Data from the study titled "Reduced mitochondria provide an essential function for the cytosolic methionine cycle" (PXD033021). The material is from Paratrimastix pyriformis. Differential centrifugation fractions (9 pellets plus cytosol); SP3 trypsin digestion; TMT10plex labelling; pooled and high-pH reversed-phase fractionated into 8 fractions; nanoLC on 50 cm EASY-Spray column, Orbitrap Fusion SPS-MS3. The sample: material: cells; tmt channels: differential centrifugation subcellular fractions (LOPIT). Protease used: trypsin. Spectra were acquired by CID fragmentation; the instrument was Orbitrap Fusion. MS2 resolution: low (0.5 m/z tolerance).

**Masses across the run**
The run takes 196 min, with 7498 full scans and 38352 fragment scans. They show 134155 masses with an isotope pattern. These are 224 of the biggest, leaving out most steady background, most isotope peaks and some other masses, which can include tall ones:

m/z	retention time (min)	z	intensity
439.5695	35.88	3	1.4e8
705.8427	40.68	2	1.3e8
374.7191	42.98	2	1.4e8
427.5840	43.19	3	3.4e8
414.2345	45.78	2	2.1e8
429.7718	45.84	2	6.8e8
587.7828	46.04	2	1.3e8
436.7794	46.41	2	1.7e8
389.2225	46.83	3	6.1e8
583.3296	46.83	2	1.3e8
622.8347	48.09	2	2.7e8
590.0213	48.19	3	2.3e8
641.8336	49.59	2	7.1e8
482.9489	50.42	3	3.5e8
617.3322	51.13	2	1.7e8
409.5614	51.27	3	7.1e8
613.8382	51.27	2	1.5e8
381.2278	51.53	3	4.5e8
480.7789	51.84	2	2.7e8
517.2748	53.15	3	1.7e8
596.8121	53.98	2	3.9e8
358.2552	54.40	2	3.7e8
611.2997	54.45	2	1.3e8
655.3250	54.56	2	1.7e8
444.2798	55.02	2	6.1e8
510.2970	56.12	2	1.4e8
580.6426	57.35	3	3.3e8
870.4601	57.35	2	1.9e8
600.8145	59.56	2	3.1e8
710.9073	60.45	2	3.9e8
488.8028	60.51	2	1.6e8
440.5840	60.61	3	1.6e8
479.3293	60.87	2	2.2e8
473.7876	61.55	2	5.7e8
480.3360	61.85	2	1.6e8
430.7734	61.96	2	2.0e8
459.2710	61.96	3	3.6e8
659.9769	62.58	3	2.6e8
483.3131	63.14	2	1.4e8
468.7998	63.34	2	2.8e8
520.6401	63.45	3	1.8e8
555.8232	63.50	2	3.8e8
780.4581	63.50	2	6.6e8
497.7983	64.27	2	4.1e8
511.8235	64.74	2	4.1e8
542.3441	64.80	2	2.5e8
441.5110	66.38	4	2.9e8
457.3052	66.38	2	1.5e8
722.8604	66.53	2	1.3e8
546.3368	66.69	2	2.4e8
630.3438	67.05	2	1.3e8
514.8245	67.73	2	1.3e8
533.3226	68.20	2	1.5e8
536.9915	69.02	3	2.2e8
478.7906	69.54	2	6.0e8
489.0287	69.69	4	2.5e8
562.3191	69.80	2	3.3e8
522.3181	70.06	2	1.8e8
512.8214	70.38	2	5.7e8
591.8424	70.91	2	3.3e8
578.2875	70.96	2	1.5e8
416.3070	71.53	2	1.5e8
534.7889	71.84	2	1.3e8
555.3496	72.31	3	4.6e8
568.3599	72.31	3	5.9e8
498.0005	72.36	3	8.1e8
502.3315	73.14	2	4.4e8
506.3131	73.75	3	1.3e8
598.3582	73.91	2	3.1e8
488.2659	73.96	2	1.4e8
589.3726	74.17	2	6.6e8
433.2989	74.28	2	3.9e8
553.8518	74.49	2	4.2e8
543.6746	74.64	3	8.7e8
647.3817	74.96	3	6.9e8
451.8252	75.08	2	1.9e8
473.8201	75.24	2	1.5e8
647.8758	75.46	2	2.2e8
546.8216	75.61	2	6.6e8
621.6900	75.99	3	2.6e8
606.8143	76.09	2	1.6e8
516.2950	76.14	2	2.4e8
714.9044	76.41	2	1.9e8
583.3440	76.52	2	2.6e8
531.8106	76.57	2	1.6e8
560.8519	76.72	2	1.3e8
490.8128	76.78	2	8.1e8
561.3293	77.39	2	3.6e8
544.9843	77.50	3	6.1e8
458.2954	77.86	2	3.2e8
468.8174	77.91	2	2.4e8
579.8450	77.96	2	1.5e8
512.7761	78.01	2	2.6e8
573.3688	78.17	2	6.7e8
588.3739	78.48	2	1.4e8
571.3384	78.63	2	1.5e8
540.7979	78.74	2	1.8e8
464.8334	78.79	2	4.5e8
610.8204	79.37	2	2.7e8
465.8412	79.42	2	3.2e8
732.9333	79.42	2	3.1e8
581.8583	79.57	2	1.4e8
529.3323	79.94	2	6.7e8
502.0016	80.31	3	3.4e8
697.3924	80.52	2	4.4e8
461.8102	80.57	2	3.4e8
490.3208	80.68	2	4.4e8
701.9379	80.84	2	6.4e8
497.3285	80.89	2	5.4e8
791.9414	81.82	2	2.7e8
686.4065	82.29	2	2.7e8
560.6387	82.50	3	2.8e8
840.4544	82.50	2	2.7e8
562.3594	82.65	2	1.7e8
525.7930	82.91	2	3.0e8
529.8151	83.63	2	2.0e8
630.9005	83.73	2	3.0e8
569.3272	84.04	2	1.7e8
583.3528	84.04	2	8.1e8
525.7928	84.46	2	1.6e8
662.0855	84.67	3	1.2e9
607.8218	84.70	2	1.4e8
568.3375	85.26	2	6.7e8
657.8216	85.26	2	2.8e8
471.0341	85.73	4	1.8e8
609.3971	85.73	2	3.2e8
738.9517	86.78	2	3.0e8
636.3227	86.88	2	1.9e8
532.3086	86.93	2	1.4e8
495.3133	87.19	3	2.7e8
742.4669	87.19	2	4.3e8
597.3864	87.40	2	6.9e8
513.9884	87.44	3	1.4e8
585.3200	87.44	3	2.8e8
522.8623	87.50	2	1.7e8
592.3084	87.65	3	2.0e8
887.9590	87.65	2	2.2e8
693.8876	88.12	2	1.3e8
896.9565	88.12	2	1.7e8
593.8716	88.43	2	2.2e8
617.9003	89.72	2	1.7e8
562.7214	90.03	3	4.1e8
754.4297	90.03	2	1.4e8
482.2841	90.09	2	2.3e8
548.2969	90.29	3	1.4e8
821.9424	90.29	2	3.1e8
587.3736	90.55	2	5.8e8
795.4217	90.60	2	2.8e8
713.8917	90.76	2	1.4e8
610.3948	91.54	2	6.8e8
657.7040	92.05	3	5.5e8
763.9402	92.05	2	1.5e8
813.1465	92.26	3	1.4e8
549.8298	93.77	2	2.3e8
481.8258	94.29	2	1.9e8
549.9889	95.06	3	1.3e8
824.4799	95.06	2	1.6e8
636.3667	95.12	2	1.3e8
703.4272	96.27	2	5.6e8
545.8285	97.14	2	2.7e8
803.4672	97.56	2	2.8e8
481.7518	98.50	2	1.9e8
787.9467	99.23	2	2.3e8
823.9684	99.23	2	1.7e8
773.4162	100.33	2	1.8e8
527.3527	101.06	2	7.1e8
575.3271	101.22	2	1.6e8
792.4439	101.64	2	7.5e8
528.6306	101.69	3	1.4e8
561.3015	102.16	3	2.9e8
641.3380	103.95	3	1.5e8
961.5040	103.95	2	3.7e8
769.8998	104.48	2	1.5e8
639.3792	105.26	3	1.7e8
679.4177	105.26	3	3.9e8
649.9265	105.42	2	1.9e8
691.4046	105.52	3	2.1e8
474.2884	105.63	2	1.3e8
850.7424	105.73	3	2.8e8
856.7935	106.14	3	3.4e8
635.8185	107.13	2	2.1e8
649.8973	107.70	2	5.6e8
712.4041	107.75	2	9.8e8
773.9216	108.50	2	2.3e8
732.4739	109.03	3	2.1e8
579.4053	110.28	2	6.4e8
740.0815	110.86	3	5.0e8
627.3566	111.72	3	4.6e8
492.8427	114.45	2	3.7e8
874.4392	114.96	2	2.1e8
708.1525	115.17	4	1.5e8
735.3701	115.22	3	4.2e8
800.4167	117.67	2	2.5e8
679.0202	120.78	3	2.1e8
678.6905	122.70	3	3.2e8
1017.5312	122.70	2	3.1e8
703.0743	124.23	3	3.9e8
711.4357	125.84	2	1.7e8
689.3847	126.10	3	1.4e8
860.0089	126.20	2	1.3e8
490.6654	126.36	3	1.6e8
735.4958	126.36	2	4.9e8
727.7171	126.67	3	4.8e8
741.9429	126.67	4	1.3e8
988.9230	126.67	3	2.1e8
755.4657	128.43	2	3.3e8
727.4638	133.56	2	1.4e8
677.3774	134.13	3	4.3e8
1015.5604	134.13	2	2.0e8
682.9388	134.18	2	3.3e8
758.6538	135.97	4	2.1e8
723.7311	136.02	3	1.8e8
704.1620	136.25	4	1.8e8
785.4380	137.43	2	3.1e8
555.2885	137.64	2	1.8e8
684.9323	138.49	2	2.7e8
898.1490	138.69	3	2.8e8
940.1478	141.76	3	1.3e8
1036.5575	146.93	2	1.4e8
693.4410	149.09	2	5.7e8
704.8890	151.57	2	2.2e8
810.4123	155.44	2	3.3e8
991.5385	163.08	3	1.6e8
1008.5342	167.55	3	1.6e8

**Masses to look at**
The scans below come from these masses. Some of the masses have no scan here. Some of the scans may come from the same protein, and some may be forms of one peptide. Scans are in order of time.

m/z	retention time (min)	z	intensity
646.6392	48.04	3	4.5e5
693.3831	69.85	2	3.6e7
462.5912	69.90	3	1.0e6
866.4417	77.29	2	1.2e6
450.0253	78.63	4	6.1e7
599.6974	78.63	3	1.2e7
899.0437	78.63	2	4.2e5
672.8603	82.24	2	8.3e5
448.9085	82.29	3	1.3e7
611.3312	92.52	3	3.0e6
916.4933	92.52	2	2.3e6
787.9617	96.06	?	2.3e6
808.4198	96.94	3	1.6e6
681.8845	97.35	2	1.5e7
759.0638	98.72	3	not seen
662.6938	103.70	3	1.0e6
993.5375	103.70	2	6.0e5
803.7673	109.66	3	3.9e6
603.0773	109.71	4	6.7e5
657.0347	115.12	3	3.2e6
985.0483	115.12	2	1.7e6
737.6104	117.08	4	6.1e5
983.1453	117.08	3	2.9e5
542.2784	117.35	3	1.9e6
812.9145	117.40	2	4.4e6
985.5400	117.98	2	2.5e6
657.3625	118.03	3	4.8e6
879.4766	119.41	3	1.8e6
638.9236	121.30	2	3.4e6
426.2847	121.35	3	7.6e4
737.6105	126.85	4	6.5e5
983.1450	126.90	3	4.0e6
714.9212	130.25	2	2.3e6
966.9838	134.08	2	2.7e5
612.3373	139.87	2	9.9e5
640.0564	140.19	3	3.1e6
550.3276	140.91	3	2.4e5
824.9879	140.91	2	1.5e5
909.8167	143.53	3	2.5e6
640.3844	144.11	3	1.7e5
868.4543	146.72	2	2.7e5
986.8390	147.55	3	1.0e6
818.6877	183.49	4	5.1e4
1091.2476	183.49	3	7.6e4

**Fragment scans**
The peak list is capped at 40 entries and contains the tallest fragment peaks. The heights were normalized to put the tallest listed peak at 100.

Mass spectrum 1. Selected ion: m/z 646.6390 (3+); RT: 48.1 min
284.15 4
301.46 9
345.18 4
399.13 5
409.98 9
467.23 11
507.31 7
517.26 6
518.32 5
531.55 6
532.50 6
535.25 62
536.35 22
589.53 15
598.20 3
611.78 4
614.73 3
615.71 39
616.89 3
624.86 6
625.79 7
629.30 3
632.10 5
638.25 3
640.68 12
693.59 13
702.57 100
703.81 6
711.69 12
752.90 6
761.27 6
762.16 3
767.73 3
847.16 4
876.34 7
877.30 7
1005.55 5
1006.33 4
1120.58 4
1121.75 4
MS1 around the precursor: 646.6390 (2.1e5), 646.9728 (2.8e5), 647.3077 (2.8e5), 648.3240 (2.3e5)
Peak identities: 345.18 (b5^2+); 409.98 (b6^2+); 467.23 (b7^2+); 507.31 (a3); 535.25 (b3); 536.35 (b3 isotope); 589.53 (b9^2+); 640.68 (p-H2O^3+); 693.59 (y13-H2O^2+ or y13-NH3^2+); 702.57 (y13^2+); 711.69 (b11^2+); 752.90 (b12-H2O^2+); 761.27 (y7); 762.16 (y7 isotope); 876.34 (y8); 1005.55 (y9)
Suggested sequence: [TMT6plex]-APHPGEDEDEDTVAAR (0.99)

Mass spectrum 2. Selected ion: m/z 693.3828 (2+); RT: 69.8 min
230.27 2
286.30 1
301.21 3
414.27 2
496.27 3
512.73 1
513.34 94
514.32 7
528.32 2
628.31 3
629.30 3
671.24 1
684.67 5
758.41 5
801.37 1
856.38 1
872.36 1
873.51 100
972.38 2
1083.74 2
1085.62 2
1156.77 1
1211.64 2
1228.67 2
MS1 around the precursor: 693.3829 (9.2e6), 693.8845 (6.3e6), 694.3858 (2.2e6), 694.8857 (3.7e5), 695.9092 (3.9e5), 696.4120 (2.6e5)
Peak identities: 301.21 (b1); 414.27 (b2); 496.27 (y4-NH3); 513.34 (y4); 514.32 (y4 isotope); 528.32 (b3); 628.31 (y5); 758.41 (b5); 856.38 (b6-NH3); 873.51 (b6); 972.38 (y8); 1085.62 (y9); 1211.64 (b9)
Suggested sequence: [TMT6plex]-AINTEDPIQR (0.99)

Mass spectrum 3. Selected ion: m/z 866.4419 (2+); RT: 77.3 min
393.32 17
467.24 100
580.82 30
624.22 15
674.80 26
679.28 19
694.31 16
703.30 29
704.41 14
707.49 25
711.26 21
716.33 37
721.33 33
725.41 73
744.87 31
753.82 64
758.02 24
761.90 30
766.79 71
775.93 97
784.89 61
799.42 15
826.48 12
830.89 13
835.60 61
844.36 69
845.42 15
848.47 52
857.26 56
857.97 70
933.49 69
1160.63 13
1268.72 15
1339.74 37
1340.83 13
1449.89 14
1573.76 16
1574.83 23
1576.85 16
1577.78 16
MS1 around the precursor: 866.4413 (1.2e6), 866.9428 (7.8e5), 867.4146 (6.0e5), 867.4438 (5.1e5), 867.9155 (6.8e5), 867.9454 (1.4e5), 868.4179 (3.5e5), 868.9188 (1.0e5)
Peak identities: 393.32 (b1); 467.24 (b6^2+ or y4-H2O); 580.82 (b8^2+); 674.80 (b10^2+); 703.30 (b4-H2O); 721.33 (b4); 725.41 (b11^2+); 775.93 (b12^2+); 799.42 (y7); 857.26 (p-H2O^2+); 933.49 (b6); 1160.63 (b8); 1268.72 (y11); 1339.74 (y12); 1340.83 (y12 isotope); 1449.89 (b11)
Suggested sequence: [TMT6plex]-YATRPDLNSTTTY (0.99)

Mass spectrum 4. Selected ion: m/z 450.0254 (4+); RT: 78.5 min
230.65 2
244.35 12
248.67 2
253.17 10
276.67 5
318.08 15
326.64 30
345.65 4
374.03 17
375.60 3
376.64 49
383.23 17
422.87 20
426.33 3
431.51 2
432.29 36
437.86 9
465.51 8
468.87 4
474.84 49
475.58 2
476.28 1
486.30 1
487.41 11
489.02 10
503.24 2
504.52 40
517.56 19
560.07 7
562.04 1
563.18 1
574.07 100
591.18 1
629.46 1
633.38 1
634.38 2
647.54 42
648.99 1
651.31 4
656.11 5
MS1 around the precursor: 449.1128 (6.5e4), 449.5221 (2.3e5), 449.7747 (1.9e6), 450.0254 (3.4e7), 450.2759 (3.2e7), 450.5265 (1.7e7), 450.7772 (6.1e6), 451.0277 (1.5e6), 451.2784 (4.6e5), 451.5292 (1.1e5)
Peak identities: 375.60 (b6^2+); 432.29 (b7^2+); 487.41 (y2-NH3); 489.02 (b8^2+); 504.52 (y2); 517.56 (b9^2+); 574.07 (b10^2+); 634.38 (y3-NH3); 647.54 (b11^2+); 651.31 (y3); 656.11 (y10-H2O^2+)
Suggested sequence: [TMT6plex]-PAAHGSLIGIFQK[TMT6plex] (0.99)

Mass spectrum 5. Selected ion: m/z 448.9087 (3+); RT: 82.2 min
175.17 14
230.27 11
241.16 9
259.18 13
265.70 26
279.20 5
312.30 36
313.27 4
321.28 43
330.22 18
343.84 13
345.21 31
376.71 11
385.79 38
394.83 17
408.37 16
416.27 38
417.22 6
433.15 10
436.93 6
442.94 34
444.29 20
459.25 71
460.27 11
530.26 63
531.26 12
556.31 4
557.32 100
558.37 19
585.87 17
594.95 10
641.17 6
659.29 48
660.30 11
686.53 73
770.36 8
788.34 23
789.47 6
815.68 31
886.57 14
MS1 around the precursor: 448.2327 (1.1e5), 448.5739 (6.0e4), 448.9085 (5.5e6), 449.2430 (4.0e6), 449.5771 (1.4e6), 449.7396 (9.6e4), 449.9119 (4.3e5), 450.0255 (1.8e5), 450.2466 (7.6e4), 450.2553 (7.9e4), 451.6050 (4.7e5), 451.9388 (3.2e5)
Peak identities: 175.17 (y1); 230.27 (y3^2+); 265.70 (y4^2+); 279.20 (b3^2+); 312.30 (y2); 330.22 (y5^2+); 343.84 (b4^2+); 345.21 (b1); 394.83 (y6^2+); 408.37 (b5^2+); 416.27 (a2); 442.94 (p-H2O^3+); 444.29 (b2); 459.25 (y3); 460.27 (y3 isotope); 530.26 (y4); 531.26 (y4 isotope); 557.32 (b3); 558.37 (b3 isotope); 585.87 (b8^2+); 659.29 (y5); 660.30 (y5 isotope); 686.53 (b4); 770.36 (y6-H2O); 788.34 (y6); 789.47 (y6 isotope); 886.57 (b6)
Suggested sequence: [TMT6plex]-DVIEEAFHR (0.99)

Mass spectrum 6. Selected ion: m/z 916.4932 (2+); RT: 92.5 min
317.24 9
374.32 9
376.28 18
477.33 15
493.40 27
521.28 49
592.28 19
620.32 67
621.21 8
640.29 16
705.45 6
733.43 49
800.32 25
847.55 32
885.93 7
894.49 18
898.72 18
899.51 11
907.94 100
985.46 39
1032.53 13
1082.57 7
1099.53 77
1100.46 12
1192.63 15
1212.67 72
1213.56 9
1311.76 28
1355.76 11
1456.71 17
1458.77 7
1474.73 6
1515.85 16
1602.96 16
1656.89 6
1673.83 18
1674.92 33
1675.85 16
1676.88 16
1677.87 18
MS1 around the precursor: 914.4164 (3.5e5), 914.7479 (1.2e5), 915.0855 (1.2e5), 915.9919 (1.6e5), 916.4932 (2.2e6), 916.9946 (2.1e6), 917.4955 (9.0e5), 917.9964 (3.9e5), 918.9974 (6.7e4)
Peak identities: 317.24 (b1); 374.32 (b2); 376.28 (y1); 477.33 (y2); 493.40 (y6^2+ or a3); 521.28 (b3); 592.28 (a4); 620.32 (b4); 621.21 (b4 isotope); 640.29 (y3); 705.45 (a5); 733.43 (b5); 800.32 (y4); 847.55 (b6); 907.94 (p-H2O^2+); 985.46 (y6); 1032.53 (b8); 1082.57 (y7-NH3); 1099.53 (y7); 1100.46 (y7 isotope); 1192.63 (b9); 1212.67 (y8); 1213.56 (y8 isotope); 1311.76 (y9); 1355.76 (b10); 1456.71 (b11); 1458.77 (y10); 1515.85 (y11)
Suggested sequence: [TMT6plex]-SGFVINGQC[Carbamidomethyl]YTK[TMT6plex] (0.99)

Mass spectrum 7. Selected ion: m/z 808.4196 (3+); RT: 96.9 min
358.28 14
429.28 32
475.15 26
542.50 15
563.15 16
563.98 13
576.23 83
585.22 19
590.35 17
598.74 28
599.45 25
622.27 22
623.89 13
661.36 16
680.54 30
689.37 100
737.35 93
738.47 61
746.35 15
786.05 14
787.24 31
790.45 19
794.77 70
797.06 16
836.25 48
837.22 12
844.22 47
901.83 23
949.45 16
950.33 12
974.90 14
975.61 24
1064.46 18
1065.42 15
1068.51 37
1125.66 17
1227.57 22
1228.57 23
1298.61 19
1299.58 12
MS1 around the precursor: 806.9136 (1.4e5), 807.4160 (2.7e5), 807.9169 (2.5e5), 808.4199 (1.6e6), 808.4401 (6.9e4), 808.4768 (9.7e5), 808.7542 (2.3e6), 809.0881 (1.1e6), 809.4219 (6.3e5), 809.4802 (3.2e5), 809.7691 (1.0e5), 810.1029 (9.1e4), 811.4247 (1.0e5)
Peak identities: 475.15 (y4); 590.35 (b9-NH3^2+ or b9-H2O^2+); 598.74 (b9^2+); 622.27 (y5); 680.54 (b10^2+); 737.35 (y6); 794.77 (b12^2+); 836.25 (y7); 837.22 (y7 isotope); 844.22 (b13^2+); 901.83 (b14^2+); 949.45 (y8); 950.33 (y8 isotope); 974.90 (b15^2+); 1064.46 (y9); 1065.42 (y9 isotope); 1068.51 (b17^2+); 1125.66 (b8); 1227.57 (y10); 1298.61 (y11); 1299.58 (y11 isotope)
Suggested sequence: INK[TMT6plex]PTTQIAYDLVDM[Oxidation]GENR (0.99)

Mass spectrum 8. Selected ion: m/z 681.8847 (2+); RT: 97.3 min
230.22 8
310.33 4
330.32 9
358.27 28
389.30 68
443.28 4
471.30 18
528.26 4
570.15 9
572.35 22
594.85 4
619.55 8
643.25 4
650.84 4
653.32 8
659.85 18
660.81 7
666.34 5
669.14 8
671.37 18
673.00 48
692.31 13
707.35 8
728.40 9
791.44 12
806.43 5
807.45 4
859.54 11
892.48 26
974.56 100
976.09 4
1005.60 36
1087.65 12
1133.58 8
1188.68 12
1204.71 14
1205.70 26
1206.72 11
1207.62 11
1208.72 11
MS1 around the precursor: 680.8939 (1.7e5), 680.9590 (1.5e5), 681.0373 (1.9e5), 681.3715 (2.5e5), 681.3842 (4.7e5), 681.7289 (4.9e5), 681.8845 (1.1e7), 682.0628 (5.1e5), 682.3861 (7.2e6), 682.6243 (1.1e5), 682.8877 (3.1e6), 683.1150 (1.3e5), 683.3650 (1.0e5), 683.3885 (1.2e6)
Peak identities: 330.32 (a1); 358.27 (b1); 389.30 (y3); 443.28 (a2); 471.30 (b2); 572.35 (b3); 653.32 (b4-H2O); 671.37 (b4); 673.00 (p-H2O^2+); 692.31 (y6); 728.40 (b5); 791.44 (y7); 859.54 (b6); 892.48 (y8); 974.56 (b7); 1005.60 (y9); 1087.65 (b8); 1188.68 (b9)
Suggested sequence: [TMT6plex]-QLTVGMDLTR (0.99)

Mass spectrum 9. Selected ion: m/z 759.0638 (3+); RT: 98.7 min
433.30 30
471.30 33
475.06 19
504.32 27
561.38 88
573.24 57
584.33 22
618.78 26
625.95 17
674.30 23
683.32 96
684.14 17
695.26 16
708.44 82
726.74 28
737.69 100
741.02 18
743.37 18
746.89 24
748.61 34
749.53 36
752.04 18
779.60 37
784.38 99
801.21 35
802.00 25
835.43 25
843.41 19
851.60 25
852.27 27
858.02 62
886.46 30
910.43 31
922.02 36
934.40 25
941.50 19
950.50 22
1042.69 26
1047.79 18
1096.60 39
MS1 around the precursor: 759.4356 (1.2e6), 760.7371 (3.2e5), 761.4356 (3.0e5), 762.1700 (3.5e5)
Peak identities: 433.30 (y2); 504.32 (y3); 561.38 (y4); 573.24 (b3); 618.78 (b10^2+); 683.32 (b11^2+); 708.44 (y5); 779.60 (y6); 784.38 (b13^2+); 852.27 (y15^2+); 858.02 (b14^2+); 886.46 (b15^2+); 910.43 (y7); 922.02 (b16^2+); 941.50 (b7); 950.50 (b17^2+); 1042.69 (b8); 1096.60 (y9)
Suggested sequence: [TMT6plex]-IDDGPTLTHGEMAFGAGK[TMT6plex] (0.99)

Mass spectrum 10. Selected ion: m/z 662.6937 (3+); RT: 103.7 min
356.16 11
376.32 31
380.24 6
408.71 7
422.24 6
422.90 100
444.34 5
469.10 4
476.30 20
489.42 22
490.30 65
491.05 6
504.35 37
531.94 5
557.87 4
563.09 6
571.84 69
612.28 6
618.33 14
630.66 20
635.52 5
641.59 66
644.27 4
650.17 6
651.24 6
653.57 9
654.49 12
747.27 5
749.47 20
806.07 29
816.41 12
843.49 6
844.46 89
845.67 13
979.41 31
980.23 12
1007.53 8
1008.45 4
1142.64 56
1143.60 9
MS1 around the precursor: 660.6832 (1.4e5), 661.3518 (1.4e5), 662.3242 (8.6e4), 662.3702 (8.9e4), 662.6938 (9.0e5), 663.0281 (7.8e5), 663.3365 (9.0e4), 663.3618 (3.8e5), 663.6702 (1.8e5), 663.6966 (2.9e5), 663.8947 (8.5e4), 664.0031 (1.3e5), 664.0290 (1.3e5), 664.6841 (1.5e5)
Peak identities: 376.32 (y1); 408.71 (b6^2+); 422.90 (y5^2+); 444.34 (b2); 489.42 (y2); 490.30 (b7^2+); 504.35 (y6^2+); 571.84 (b8^2+); 612.28 (b4); 618.33 (y3); 747.27 (y4); 749.47 (b11^2+); 806.07 (b12^2+); 816.41 (b6); 844.46 (y5); 979.41 (b7); 980.23 (b7 isotope); 1007.53 (y6); 1008.45 (y6 isotope); 1142.64 (b8); 1143.60 (b8 isotope)
Suggested sequence: [TMT6plex]-TLPAM[Oxidation]GYYPEQ[Deamidated]IK[TMT6plex] (0.99)

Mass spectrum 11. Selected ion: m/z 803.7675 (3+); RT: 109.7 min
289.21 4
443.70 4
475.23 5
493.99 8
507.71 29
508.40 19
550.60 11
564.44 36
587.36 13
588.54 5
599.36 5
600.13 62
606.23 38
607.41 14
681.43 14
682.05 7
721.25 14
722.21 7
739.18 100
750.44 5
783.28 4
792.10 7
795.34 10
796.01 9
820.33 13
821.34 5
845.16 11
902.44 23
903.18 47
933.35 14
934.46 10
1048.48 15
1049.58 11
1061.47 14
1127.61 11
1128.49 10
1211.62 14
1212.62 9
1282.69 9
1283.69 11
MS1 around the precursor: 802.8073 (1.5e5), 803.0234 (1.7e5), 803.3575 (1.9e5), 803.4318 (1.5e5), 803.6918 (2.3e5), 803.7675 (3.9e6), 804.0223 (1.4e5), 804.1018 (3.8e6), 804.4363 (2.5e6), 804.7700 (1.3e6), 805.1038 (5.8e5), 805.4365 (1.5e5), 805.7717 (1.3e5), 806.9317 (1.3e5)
Peak identities: 289.21 (y2); 443.70 (b4^2+); 475.23 (y4); 507.71 (b5^2+); 564.44 (b6^2+); 587.36 (b1); 588.54 (b1 isotope); 600.13 (b7^2+); 606.23 (y5); 607.41 (y5 isotope); 681.43 (b8^2+); 721.25 (y6); 722.21 (y6 isotope); 739.18 (b9^2+); 795.34 (b10^2+); 820.33 (y7); 821.34 (y7 isotope); 845.16 (b11^2+); 902.44 (b12^2+); 933.35 (y8); 934.46 (y8 isotope); 1048.48 (y9); 1049.58 (y9 isotope); 1061.47 (b15^2+); 1127.61 (b6); 1128.49 (b6 isotope); 1211.62 (y10); 1212.62 (y10 isotope)
Suggested sequence: [TMT6plex]-K[TMT6plex]PTTQIAYDLVDMGENR (0.99)

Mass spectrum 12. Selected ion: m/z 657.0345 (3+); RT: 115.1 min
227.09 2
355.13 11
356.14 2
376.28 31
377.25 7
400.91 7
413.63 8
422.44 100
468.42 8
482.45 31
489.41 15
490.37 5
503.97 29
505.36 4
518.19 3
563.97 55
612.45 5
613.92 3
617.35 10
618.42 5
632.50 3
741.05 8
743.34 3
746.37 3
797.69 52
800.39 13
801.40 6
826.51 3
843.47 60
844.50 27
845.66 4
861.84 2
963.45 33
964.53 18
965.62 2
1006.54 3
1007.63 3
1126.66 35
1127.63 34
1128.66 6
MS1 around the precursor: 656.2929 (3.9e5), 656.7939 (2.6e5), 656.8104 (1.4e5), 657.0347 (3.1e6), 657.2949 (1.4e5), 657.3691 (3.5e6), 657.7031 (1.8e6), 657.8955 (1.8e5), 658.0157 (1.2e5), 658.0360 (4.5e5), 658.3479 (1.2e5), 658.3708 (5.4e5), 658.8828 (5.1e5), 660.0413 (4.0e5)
Relative to scan 10, this peptide measures about 16.98 Da lighter. Shared peaks include that scan's y1, y2, y5^2+ and y6^2+. Moved by the same mass, divided by the ion's charge: scan 10's b11^2+ to 741.05, b12^2+ to 797.69.
Peak identities: 376.28 (y1); 377.25 (y1 isotope); 400.91 (b6^2+); 422.44 (y5^2+); 482.45 (b7^2+); 489.41 (y2); 490.37 (y2 isotope); 503.97 (y6^2+); 563.97 (b8^2+); 613.92 (y8^2+); 617.35 (y3); 618.42 (y3 isotope); 741.05 (b11^2+); 743.34 (b5); 746.37 (y4); 797.69 (b12^2+); 800.39 (b6); 801.40 (b6 isotope); 826.51 (y5-NH3); 843.47 (y5); 844.50 (y5 isotope); 963.45 (b7); 964.53 (b7 isotope); 1006.54 (y6); 1126.66 (b8)
Suggested sequence: [TMT6plex]-TLPAMGYYPEQIK[TMT6plex] (0.99)

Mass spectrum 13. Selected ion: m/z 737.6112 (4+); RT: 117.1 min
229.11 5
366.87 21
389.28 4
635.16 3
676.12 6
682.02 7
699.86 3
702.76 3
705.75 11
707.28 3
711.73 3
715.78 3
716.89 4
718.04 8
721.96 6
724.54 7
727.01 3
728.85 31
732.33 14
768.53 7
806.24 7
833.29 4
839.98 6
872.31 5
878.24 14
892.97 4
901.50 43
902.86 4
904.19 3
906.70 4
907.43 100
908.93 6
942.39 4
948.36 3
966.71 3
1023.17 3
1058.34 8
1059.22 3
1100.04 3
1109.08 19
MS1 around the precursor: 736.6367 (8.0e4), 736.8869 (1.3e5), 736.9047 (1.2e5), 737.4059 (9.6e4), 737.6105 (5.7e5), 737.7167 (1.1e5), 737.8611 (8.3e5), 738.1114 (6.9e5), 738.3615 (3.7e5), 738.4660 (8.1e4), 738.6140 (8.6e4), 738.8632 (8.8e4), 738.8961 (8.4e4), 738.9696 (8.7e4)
Peak identities: 366.87 (y6^2+); 389.28 (y3); 635.16 (y5); 732.33 (y6); 833.29 (y7); 1058.34 (b17^2+)
Suggested sequence: [TMT6plex]-DLSDTINAC[Carbamidomethyl]HC[Carbamidomethyl]DSVIIATPMDLTR (0.90)

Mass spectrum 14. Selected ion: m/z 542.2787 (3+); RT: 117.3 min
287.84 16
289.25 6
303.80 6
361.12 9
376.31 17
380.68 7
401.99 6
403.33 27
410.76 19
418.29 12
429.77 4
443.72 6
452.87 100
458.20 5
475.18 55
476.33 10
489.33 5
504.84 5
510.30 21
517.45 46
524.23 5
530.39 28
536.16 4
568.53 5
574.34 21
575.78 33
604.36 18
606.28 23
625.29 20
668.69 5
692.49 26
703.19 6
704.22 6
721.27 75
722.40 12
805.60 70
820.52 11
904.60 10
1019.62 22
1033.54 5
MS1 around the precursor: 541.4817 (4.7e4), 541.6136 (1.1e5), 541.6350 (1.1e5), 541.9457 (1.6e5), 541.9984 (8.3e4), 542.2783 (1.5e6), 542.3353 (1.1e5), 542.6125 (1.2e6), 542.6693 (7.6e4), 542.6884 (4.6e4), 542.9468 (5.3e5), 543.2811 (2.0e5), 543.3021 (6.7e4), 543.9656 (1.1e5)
Against scan 11, this peptide measures about 784.47 Da lighter. Recurring here: scan 11's y2, y4, y5, y6 and y7. Shifted by that mass, divided by the ion's charge: scan 11's b10^2+ to 403.33 (b5^2+ here), b11^2+ to 452.87 (b6^2+ here), b12^2+ to 510.30 (b7^2+ here).
Peak identities: 289.25 (y2); 303.80 (y5^2+); 361.12 (y6^2+); 403.33 (b5^2+); 410.76 (y7^2+); 418.29 (y3); 452.87 (b6^2+); 475.18 (y4); 476.33 (y4 isotope); 510.30 (b7^2+); 575.78 (b8^2+); 604.36 (b9^2+); 606.28 (y5); 692.49 (b4); 721.27 (y6); 722.40 (y6 isotope); 805.60 (b5); 820.52 (y7); 904.60 (b6); 1019.62 (b7)
Suggested sequence: [TMT6plex]-IAYDLVDMGENR (0.99)

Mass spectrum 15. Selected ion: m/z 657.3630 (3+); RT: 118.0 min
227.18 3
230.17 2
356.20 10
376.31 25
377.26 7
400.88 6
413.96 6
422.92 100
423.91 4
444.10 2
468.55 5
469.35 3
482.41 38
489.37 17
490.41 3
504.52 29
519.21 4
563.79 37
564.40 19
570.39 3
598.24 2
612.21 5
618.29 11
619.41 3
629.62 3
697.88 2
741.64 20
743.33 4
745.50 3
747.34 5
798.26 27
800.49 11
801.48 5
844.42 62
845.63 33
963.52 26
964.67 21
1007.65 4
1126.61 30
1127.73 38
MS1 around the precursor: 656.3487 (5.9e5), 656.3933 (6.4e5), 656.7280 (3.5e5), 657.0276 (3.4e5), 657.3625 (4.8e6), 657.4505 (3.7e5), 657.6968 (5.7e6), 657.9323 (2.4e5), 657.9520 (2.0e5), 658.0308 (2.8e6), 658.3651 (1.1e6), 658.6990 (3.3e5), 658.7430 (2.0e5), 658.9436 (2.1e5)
Compared with scan 12, the neutral mass is about 0.99 Da heavier. The peaks in common include scan 12's b6^2+, b7, b7^2+, b8, b8^2+, y1, y2 and y5^2+.
Peak identities: 376.31 (y1); 377.26 (y1 isotope); 400.88 (b6^2+); 422.92 (y5^2+); 482.41 (b7^2+); 489.37 (y2); 490.41 (y2 isotope); 504.52 (y6^2+); 563.79 (b8^2+); 618.29 (y3); 619.41 (y3 isotope); 741.64 (b11^2+); 743.33 (b5); 747.34 (y4); 798.26 (b12^2+); 800.49 (b6); 801.48 (b6 isotope); 844.42 (y5); 963.52 (b7); 1007.65 (y6); 1126.61 (b8)
Suggested sequence: [TMT6plex]-TLPAMGYYPEQ[Deamidated]IK[TMT6plex] (0.99)

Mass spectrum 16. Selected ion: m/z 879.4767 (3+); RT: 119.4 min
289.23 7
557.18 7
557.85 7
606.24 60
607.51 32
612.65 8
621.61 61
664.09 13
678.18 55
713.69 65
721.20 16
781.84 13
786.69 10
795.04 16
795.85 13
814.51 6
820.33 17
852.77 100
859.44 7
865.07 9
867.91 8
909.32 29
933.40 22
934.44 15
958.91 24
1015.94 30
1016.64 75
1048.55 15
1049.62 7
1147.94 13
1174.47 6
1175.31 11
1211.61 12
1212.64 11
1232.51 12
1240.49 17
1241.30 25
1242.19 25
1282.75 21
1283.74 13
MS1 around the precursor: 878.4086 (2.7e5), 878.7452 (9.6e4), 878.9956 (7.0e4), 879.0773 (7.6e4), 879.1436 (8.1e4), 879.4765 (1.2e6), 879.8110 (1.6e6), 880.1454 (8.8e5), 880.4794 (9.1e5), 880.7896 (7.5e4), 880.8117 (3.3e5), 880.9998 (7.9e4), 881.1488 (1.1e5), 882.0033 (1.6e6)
Against scan 11, the neutral mass is about 227.13 Da heavier. Shared peaks include scan 11's y2, y5, y6, y7, y8, y9 and y10. Shifted by that mass, divided by the ion's charge: that scan's b1 to 814.51 (b3 here), b4^2+ to 557.18 (b6^2+ here), b5^2+ to 621.61 (b7^2+ here), b6^2+ to 678.18 (b8^2+ here), b7^2+ to 713.69 (b9^2+ here).
Peak identities: 289.23 (y2); 557.18 (b6^2+); 606.24 (y5); 621.61 (b7^2+); 678.18 (b8^2+); 713.69 (b9^2+); 721.20 (y6); 795.04 (b10^2+); 814.51 (b3); 820.33 (y7); 852.77 (b11^2+); 909.32 (b12^2+); 933.40 (y8); 934.44 (y8 isotope); 958.91 (b13^2+); 1015.94 (b14^2+); 1048.55 (y9); 1049.62 (y9 isotope); 1147.94 (y18^2+); 1174.47 (b17^2+); 1211.61 (y10); 1212.64 (y10 isotope); 1282.75 (y11); 1283.74 (y11 isotope)
Suggested sequence: [TMT6plex]-INK[TMT6plex]PTTQIAYDLVDMGENR (0.99)

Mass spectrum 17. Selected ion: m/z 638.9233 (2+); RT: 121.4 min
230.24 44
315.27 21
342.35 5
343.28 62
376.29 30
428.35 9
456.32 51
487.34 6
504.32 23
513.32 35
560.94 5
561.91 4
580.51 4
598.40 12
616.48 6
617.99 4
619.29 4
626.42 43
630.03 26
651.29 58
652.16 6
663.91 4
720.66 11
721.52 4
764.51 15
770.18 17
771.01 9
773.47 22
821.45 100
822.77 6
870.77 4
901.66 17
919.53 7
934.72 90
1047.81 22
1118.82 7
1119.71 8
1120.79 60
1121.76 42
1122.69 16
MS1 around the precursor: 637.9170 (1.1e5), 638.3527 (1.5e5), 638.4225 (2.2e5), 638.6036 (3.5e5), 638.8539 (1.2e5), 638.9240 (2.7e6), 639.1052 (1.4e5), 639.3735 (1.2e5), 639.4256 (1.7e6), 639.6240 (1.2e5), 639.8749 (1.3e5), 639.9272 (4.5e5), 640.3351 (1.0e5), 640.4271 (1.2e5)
Peak identities: 315.27 (a1); 343.28 (b1); 376.29 (y1); 428.35 (a2); 456.32 (b2); 487.34 (y2-NH3); 504.32 (y2); 513.32 (b3); 598.40 (a4); 626.42 (b4); 630.03 (p-H2O^2+); 651.29 (y3); 652.16 (y3 isotope); 764.51 (y4); 773.47 (b5); 821.45 (y5); 901.66 (b6); 934.72 (y6)
Suggested sequence: [TMT6plex]-LIGIFQK[TMT6plex] (0.99)

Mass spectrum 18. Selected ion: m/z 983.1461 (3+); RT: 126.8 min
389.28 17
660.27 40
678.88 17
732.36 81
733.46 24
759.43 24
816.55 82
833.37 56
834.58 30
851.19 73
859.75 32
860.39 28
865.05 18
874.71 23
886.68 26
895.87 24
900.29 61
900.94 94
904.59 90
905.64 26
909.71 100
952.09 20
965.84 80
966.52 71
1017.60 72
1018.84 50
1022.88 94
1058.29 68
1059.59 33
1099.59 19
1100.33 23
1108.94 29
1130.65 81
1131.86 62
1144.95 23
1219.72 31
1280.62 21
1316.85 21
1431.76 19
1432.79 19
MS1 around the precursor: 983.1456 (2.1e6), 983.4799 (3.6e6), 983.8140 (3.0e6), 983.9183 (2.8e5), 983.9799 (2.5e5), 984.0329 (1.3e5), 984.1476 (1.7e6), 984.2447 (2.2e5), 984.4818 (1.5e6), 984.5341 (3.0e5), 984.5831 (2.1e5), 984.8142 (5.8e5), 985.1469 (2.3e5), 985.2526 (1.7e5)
The same neutral mass as scan 13, at another charge, but 10 min later. Shared peaks include scan 13's b17^2+, y3, y6 and y7.
Peak identities: 389.28 (y3); 660.27 (b4); 678.88 (b10^2+); 732.36 (y6); 733.46 (y6 isotope); 816.55 (b12^2+); 833.37 (y7); 859.75 (b13^2+); 865.05 (y15^2+); 874.71 (b6); 904.59 (y8); 905.64 (y8 isotope); 909.71 (b14^2+); 965.84 (b15^2+); 1017.60 (y9); 1022.88 (b16^2+); 1058.29 (b17^2+); 1059.59 (b8); 1099.59 (b18-H2O^2+); 1108.94 (b18^2+); 1130.65 (y10); 1144.95 (y20^2+); 1219.72 (b9); 1316.85 (y12); 1431.76 (y13); 1432.79 (y13 isotope)
Suggested sequence: [TMT6plex]-DLSDTINAC[Carbamidomethyl]HC[Carbamidomethyl]DSVIIATPMDLTR (0.99)

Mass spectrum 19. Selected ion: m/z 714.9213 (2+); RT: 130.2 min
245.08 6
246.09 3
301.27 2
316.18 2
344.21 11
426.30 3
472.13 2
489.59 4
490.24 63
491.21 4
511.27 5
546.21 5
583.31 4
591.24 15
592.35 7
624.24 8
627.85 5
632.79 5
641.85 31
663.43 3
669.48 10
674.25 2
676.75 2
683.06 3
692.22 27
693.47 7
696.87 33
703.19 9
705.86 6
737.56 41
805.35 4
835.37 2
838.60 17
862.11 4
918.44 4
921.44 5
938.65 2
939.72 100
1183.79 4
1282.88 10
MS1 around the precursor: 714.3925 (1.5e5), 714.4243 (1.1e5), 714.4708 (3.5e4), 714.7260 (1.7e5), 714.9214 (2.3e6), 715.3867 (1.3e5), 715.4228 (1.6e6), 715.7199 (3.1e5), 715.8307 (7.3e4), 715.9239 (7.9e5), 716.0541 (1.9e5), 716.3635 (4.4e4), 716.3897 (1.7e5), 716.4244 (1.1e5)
Peak identities: no assignments
Suggested sequence: no peptide assigned

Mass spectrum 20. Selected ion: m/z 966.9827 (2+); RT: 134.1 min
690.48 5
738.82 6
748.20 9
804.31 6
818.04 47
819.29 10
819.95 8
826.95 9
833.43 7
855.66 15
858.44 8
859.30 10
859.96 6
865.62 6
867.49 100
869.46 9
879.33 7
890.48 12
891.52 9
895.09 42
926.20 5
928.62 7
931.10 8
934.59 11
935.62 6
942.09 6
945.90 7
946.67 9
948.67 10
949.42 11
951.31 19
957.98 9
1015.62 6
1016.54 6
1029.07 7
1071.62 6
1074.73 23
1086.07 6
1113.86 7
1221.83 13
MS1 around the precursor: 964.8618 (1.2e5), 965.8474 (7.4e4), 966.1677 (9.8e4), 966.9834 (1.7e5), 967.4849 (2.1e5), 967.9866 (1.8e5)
Peak identities: 748.20 (b5); 819.29 (b6); 859.30 (y8); 890.48 (b7); 957.98 (p-H2O^2+); 1074.73 (b9); 1221.83 (b10)
Suggested sequence: [TMT6plex]-FLGNSAAALM[Oxidation]EGSGTVY (0.70)

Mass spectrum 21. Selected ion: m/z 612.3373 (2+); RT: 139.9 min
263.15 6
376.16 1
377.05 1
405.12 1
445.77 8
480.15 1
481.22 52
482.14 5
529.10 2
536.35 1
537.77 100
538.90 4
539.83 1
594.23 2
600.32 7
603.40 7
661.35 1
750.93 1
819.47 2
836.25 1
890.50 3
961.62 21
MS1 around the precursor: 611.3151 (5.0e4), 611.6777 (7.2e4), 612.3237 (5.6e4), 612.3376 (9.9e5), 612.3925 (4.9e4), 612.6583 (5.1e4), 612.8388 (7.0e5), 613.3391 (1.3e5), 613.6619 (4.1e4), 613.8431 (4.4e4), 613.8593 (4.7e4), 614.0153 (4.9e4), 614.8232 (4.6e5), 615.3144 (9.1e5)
Peak identities: 263.15 (y2); 603.40 (p-H2O^2+); 661.35 (b4); 819.47 (b6); 890.50 (b7); 961.62 (b8)
Suggested sequence: [TMT6plex]-FLGNSAAALM (0.90)

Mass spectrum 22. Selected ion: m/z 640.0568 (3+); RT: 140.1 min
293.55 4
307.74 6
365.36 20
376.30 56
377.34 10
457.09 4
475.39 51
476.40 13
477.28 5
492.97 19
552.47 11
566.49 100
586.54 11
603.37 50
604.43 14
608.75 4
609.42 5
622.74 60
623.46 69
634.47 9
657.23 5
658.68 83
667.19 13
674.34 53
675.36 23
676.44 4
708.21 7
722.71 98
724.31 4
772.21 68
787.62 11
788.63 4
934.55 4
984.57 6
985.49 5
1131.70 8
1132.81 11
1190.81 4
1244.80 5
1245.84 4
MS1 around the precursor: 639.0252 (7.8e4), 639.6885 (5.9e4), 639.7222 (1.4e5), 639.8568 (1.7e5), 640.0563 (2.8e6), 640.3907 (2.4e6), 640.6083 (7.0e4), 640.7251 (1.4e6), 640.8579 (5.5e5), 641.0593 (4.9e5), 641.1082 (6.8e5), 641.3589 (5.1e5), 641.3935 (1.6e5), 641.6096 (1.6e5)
Peak identities: 307.74 (b3^2+); 365.36 (b4^2+); 376.30 (y1); 377.34 (y1 isotope); 475.39 (y2); 476.40 (y2 isotope); 492.97 (b7^2+); 566.49 (b8^2+); 603.37 (y3); 604.43 (y3 isotope); 622.74 (b9^2+); 634.47 (p-H2O^3+); 658.68 (b10^2+); 674.34 (y4); 675.36 (y4 isotope); 722.71 (b11^2+); 772.21 (b12^2+); 787.62 (y5); 934.55 (y6); 984.57 (b7); 1131.70 (b8); 1244.80 (b9); 1245.84 (b9 isotope)
Suggested sequence: [TMT6plex]-LRDDIAAFIAQVK[TMT6plex] (0.99)

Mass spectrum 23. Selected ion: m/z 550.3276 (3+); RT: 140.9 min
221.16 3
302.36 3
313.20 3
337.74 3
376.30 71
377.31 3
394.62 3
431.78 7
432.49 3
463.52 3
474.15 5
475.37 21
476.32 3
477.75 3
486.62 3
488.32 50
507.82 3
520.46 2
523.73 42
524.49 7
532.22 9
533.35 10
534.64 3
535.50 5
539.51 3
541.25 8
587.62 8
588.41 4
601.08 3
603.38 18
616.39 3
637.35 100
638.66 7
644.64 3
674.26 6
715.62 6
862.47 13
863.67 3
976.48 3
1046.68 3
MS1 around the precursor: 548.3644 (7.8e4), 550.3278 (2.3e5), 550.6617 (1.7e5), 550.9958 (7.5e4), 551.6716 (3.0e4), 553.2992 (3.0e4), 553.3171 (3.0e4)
Compared with scan 22, the neutral mass is about 269.19 Da lighter. The peaks in common include scan 22's y1, y2 and y3. Shifted by that mass, divided by the ion's charge: that scan's b8 to 862.47 (b6 here), b8^2+ to 431.78 (b6^2+ here), b9^2+ to 488.32 (b7^2+ here), b10^2+ to 523.73 (b8^2+ here), b12^2+ to 637.35 (b10^2+ here).
Peak identities: 302.36 (y3^2+); 337.74 (y4^2+); 376.30 (y1); 377.31 (y1 isotope); 431.78 (b6^2+); 475.37 (y2); 476.32 (y2 isotope); 488.32 (b7^2+); 523.73 (b8^2+); 603.38 (y3); 616.39 (a4); 637.35 (b10^2+); 862.47 (b6); 863.67 (b6 isotope); 1046.68 (b8)
Suggested sequence: [TMT6plex]-DDIAAFIAQVK[TMT6plex] (0.99)

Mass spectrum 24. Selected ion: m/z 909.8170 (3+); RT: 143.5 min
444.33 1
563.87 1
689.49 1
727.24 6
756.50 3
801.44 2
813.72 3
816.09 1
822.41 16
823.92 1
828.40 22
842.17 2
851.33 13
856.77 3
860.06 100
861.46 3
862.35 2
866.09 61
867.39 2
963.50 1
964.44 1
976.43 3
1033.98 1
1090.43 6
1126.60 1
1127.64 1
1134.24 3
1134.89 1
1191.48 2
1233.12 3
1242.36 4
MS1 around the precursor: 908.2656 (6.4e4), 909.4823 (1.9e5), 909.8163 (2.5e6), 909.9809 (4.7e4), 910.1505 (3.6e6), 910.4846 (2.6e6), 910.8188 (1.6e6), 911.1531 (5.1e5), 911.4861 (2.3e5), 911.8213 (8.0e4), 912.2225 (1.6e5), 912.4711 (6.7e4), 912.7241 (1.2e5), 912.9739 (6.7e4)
Peak identities: 976.43 (b13^2+); 1090.43 (b15^2+); 1191.48 (b17^2+)
Suggested sequence: [TMT6plex]-TLPAMGYYPEQIK[TMT6plex]DLSDTIN (0.90)

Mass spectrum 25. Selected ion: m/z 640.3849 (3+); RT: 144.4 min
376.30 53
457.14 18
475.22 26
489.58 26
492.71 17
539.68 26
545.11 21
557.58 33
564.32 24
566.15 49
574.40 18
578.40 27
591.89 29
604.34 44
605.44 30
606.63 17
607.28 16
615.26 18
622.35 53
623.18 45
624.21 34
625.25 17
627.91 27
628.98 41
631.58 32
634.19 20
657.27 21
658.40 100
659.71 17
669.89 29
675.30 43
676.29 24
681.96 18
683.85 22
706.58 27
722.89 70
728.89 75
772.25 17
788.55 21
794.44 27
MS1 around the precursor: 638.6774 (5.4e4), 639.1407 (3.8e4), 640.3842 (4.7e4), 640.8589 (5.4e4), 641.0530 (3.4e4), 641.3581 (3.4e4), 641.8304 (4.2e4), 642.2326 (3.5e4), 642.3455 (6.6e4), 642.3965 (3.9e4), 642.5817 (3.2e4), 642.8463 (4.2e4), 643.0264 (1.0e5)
Compared with scan 22, this peptide measures about 0.98 Da heavier. Recurring here: that scan's b7^2+, b8^2+, b10^2+, b11^2+, y1 and y2.
Peak identities: 376.30 (y1); 457.14 (b6^2+ or y2-H2O); 475.22 (y2); 492.71 (b7^2+); 566.15 (b8^2+); 604.34 (y3); 658.40 (b10^2+); 675.30 (y4); 676.29 (y4 isotope); 722.89 (b11^2+); 788.55 (y5)
Suggested sequence: [TMT6plex]-LRDDIAAFIAQ[Deamidated]VK[TMT6plex] (0.99)

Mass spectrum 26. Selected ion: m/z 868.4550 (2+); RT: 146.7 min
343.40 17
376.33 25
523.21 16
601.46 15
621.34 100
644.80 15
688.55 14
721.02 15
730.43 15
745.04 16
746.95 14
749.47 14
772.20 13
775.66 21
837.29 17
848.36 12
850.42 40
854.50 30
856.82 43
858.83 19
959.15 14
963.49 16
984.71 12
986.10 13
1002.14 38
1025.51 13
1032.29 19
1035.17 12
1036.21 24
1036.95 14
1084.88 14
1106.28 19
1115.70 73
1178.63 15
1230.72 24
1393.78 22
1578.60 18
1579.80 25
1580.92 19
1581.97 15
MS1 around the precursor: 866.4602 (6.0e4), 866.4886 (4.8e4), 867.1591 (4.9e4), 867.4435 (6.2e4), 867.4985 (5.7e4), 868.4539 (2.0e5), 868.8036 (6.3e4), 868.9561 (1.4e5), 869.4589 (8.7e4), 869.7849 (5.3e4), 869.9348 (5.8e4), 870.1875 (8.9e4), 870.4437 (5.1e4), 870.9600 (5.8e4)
Peak identities: 343.40 (b1); 376.33 (y1); 523.21 (y2); 621.34 (b3); 688.55 (y9-H2O^2+); 854.50 (y5-NH3); 1025.51 (b6); 1115.70 (y7); 1230.72 (y8); 1393.78 (y9)
Suggested sequence: [TMT6plex]-LYDLMC[Carbamidomethyl]MGFK[TMT6plex] (0.85)

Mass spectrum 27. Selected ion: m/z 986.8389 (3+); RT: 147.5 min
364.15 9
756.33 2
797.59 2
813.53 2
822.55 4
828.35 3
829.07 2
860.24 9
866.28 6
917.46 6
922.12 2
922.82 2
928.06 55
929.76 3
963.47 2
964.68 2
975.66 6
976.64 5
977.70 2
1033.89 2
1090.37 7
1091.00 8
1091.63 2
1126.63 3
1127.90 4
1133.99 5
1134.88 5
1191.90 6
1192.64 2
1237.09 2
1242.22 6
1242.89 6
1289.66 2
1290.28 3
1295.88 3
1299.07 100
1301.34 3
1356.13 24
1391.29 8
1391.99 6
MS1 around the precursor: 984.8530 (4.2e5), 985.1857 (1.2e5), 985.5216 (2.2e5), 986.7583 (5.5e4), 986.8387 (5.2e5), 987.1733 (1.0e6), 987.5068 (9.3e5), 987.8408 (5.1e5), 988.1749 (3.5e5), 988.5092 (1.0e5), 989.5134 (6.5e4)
Against scan 12, the neutral mass is about 989.41 Da heavier. The peaks in common include scan 12's b7, b8 and b12^2+.
Peak identities: 364.15 (y3); 797.59 (b12^2+); 860.24 (y13-NH3^2+); 963.47 (b7); 1090.37 (b15^2+); 1126.63 (b8)
Suggested sequence: [TMT6plex]-TLPAMGYYPEQIK[TMT6plex]DLSDTINAC[Carbamidomethyl] (0.75)

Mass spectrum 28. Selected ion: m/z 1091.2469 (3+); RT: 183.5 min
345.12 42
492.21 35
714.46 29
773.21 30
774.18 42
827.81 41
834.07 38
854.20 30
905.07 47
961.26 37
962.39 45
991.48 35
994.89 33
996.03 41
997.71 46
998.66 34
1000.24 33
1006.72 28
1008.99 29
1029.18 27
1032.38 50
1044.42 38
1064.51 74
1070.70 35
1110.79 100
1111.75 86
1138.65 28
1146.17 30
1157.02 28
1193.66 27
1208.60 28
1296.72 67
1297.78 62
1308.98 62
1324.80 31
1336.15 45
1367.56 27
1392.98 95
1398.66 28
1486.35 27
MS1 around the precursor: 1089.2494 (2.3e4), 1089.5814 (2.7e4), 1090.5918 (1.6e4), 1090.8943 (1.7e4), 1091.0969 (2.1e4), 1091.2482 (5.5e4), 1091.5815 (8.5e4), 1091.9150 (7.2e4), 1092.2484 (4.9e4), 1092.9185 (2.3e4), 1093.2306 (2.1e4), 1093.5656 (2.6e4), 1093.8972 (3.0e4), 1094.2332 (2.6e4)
Peak identities: 714.46 (b5); 773.21 (y7); 961.26 (y9); 997.71 (b8); 998.66 (b8 isotope); 1032.38 (y10); 1064.51 (b19^2+); 1110.79 (b9); 1111.75 (b9 isotope); 1296.72 (b11); 1297.78 (b11 isotope); 1336.15 (y26^2+ or b25^2+); 1392.98 (y27^2+)
Suggested sequence: [TMT6plex]-SGNLLIAVIGEPDTVTGM[Oxidation]LLAGMGNLDAQR (0.90)

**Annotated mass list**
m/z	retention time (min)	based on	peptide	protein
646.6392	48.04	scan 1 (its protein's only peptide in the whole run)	[TMT6plex]-APHPGEDEDEDTVAAR	RNA polymerase II-associated protein 1 (A0ABQ8UR95) (rests on one peptide)
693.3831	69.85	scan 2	[TMT6plex]-AINTEDPIQR	Oxysterol-binding protein-related protein 8 (A0ABQ8UJ28)
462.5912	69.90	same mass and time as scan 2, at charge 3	[TMT6plex]-AINTEDPIQR	Oxysterol-binding protein-related protein 8 (A0ABQ8UJ28)
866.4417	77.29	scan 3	[TMT6plex]-YATRPDLNSTTTY	Oxysterol-binding protein-related protein 8 (A0ABQ8UJ28)
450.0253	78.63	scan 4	[TMT6plex]-PAAHGSLIGIFQK[TMT6plex]	Cobalamin synthesis protein P47K (A0ABQ8UME8)
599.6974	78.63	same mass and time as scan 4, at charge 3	[TMT6plex]-PAAHGSLIGIFQK[TMT6plex]	Cobalamin synthesis protein P47K (A0ABQ8UME8)
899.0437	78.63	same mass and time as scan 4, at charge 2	[TMT6plex]-PAAHGSLIGIFQK[TMT6plex]	Cobalamin synthesis protein P47K (A0ABQ8UME8)
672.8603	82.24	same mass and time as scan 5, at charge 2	[TMT6plex]-DVIEEAFHR	V-type proton ATPase subunit F (A0ABQ8UA00)
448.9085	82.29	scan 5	[TMT6plex]-DVIEEAFHR	V-type proton ATPase subunit F (A0ABQ8UA00)
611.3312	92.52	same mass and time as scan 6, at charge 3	[TMT6plex]-SGFVINGQC[Carbamidomethyl]YTK[TMT6plex]	Oxysterol-binding protein-related protein 8 (A0ABQ8UJ28)
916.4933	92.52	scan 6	[TMT6plex]-SGFVINGQC[Carbamidomethyl]YTK[TMT6plex]	Oxysterol-binding protein-related protein 8 (A0ABQ8UJ28)
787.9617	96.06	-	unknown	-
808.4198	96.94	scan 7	INK[TMT6plex]PTTQIAYDLVDM[Oxidation]GENR	Cobalamin synthesis protein P47K (A0ABQ8UME8)
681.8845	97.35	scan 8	[TMT6plex]-QLTVGMDLTR	Oxysterol-binding protein-related protein 8 (A0ABQ8UJ28)
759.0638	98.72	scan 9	[TMT6plex]-IDDGPTLTHGEMAFGAGK[TMT6plex]	Cobalamin synthesis protein P47K (A0ABQ8UME8)
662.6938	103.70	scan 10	[TMT6plex]-TLPAM[Oxidation]GYYPEQ[Deamidated]IK[TMT6plex]	Cobalamin synthesis protein P47K (A0ABQ8UME8)
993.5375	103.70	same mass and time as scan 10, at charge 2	[TMT6plex]-TLPAM[Oxidation]GYYPEQ[Deamidated]IK[TMT6plex]	Cobalamin synthesis protein P47K (A0ABQ8UME8)
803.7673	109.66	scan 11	[TMT6plex]-K[TMT6plex]PTTQIAYDLVDMGENR	Cobalamin synthesis protein P47K (A0ABQ8UME8)
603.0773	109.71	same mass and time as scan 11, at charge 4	[TMT6plex]-K[TMT6plex]PTTQIAYDLVDMGENR	Cobalamin synthesis protein P47K (A0ABQ8UME8)
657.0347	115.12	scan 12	[TMT6plex]-TLPAMGYYPEQIK[TMT6plex]	Cobalamin synthesis protein P47K (A0ABQ8UME8)
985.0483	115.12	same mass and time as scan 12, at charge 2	[TMT6plex]-TLPAMGYYPEQIK[TMT6plex]	Cobalamin synthesis protein P47K (A0ABQ8UME8)
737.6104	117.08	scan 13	[TMT6plex]-DLSDTINAC[Carbamidomethyl]HC[Carbamidomethyl]DSVIIATPMDLTR	Cobalamin synthesis protein P47K (A0ABQ8UME8)
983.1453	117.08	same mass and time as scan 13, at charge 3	[TMT6plex]-DLSDTINAC[Carbamidomethyl]HC[Carbamidomethyl]DSVIIATPMDLTR	Cobalamin synthesis protein P47K (A0ABQ8UME8)
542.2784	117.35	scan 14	[TMT6plex]-IAYDLVDMGENR	Cobalamin synthesis protein P47K (A0ABQ8UME8)
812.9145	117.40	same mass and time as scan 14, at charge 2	[TMT6plex]-IAYDLVDMGENR	Cobalamin synthesis protein P47K (A0ABQ8UME8)
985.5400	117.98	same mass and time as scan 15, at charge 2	[TMT6plex]-TLPAMGYYPEQ[Deamidated]IK[TMT6plex]	Cobalamin synthesis protein P47K (A0ABQ8UME8)
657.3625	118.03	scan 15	[TMT6plex]-TLPAMGYYPEQ[Deamidated]IK[TMT6plex]	Cobalamin synthesis protein P47K (A0ABQ8UME8)
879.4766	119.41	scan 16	[TMT6plex]-INK[TMT6plex]PTTQIAYDLVDMGENR	Cobalamin synthesis protein P47K (A0ABQ8UME8)
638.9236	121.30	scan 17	[TMT6plex]-LIGIFQK[TMT6plex]	Cobalamin synthesis protein P47K (A0ABQ8UME8)
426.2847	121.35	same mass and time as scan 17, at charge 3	[TMT6plex]-LIGIFQK[TMT6plex]	Cobalamin synthesis protein P47K (A0ABQ8UME8)
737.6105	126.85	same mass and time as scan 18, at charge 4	[TMT6plex]-DLSDTINAC[Carbamidomethyl]HC[Carbamidomethyl]DSVIIATPMDLTR	Cobalamin synthesis protein P47K (A0ABQ8UME8)
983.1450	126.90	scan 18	[TMT6plex]-DLSDTINAC[Carbamidomethyl]HC[Carbamidomethyl]DSVIIATPMDLTR	Cobalamin synthesis protein P47K (A0ABQ8UME8)
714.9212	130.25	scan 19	unknown	-
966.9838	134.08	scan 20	[TMT6plex]-FLGNSAAALM[Oxidation]EGSGTVY (uncertain)	Oxysterol-binding protein-related protein 8 (A0ABQ8UJ28), if the peptide is right
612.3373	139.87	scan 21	[TMT6plex]-FLGNSAAALM	Oxysterol-binding protein-related protein 8 (A0ABQ8UJ28)
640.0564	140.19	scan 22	[TMT6plex]-LRDDIAAFIAQVK[TMT6plex]	Cobalamin synthesis protein P47K (A0ABQ8UME8)
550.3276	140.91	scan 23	[TMT6plex]-DDIAAFIAQVK[TMT6plex]	Cobalamin synthesis protein P47K (A0ABQ8UME8)
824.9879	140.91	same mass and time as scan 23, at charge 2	[TMT6plex]-DDIAAFIAQVK[TMT6plex]	Cobalamin synthesis protein P47K (A0ABQ8UME8)
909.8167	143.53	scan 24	[TMT6plex]-TLPAMGYYPEQIK[TMT6plex]DLSDTIN	Cobalamin synthesis protein P47K (A0ABQ8UME8)
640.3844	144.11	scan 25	[TMT6plex]-LRDDIAAFIAQ[Deamidated]VK[TMT6plex]	Cobalamin synthesis protein P47K (A0ABQ8UME8)
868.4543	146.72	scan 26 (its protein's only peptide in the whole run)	[TMT6plex]-LYDLMC[Carbamidomethyl]MGFK[TMT6plex]	Uncharacterized protein (A0ABQ8UR88) (rests on one peptide)
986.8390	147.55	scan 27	[TMT6plex]-TLPAMGYYPEQIK[TMT6plex]DLSDTINAC[Carbamidomethyl] (uncertain)	Cobalamin synthesis protein P47K (A0ABQ8UME8), if the peptide is right
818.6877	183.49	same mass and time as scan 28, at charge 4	[TMT6plex]-SGNLLIAVIGEPDTVTGM[Oxidation]LLAGMGNLDAQR	V-type proton ATPase subunit F (A0ABQ8UA00)
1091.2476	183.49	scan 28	[TMT6plex]-SGNLLIAVIGEPDTVTGM[Oxidation]LLAGMGNLDAQR	V-type proton ATPase subunit F (A0ABQ8UA00)

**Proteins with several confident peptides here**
- Scans 2, 3, 6, 8 and 21: 5 peptides of Oxysterol-binding protein-related protein 8 (PAPYR_5827, A0ABQ8UJ28). These scans cover residues 76-85, 115-124, 163-175, 196-207 and 210-219 of its 513 residues. Scan 20 may belong here too.
- Scans 4, 7, 9, 10, 11, 12, 13, 14, 15, 16, 17, 18, 22, 23, 24 and 25: 11 peptides of Cobalamin synthesis protein P47K (PAPYR_6463, A0ABQ8UME8). These scans cover residues 879-896, 912-924, 931-967 and 971-1002 of its 1007 residues. Scan 27 may belong here too.
- Scans 5 and 28: 2 peptides of V-type proton ATPase subunit F (PAPYR_10878, A0ABQ8UA00). These scans cover residues 8-37 and 51-59 of its 124 residues.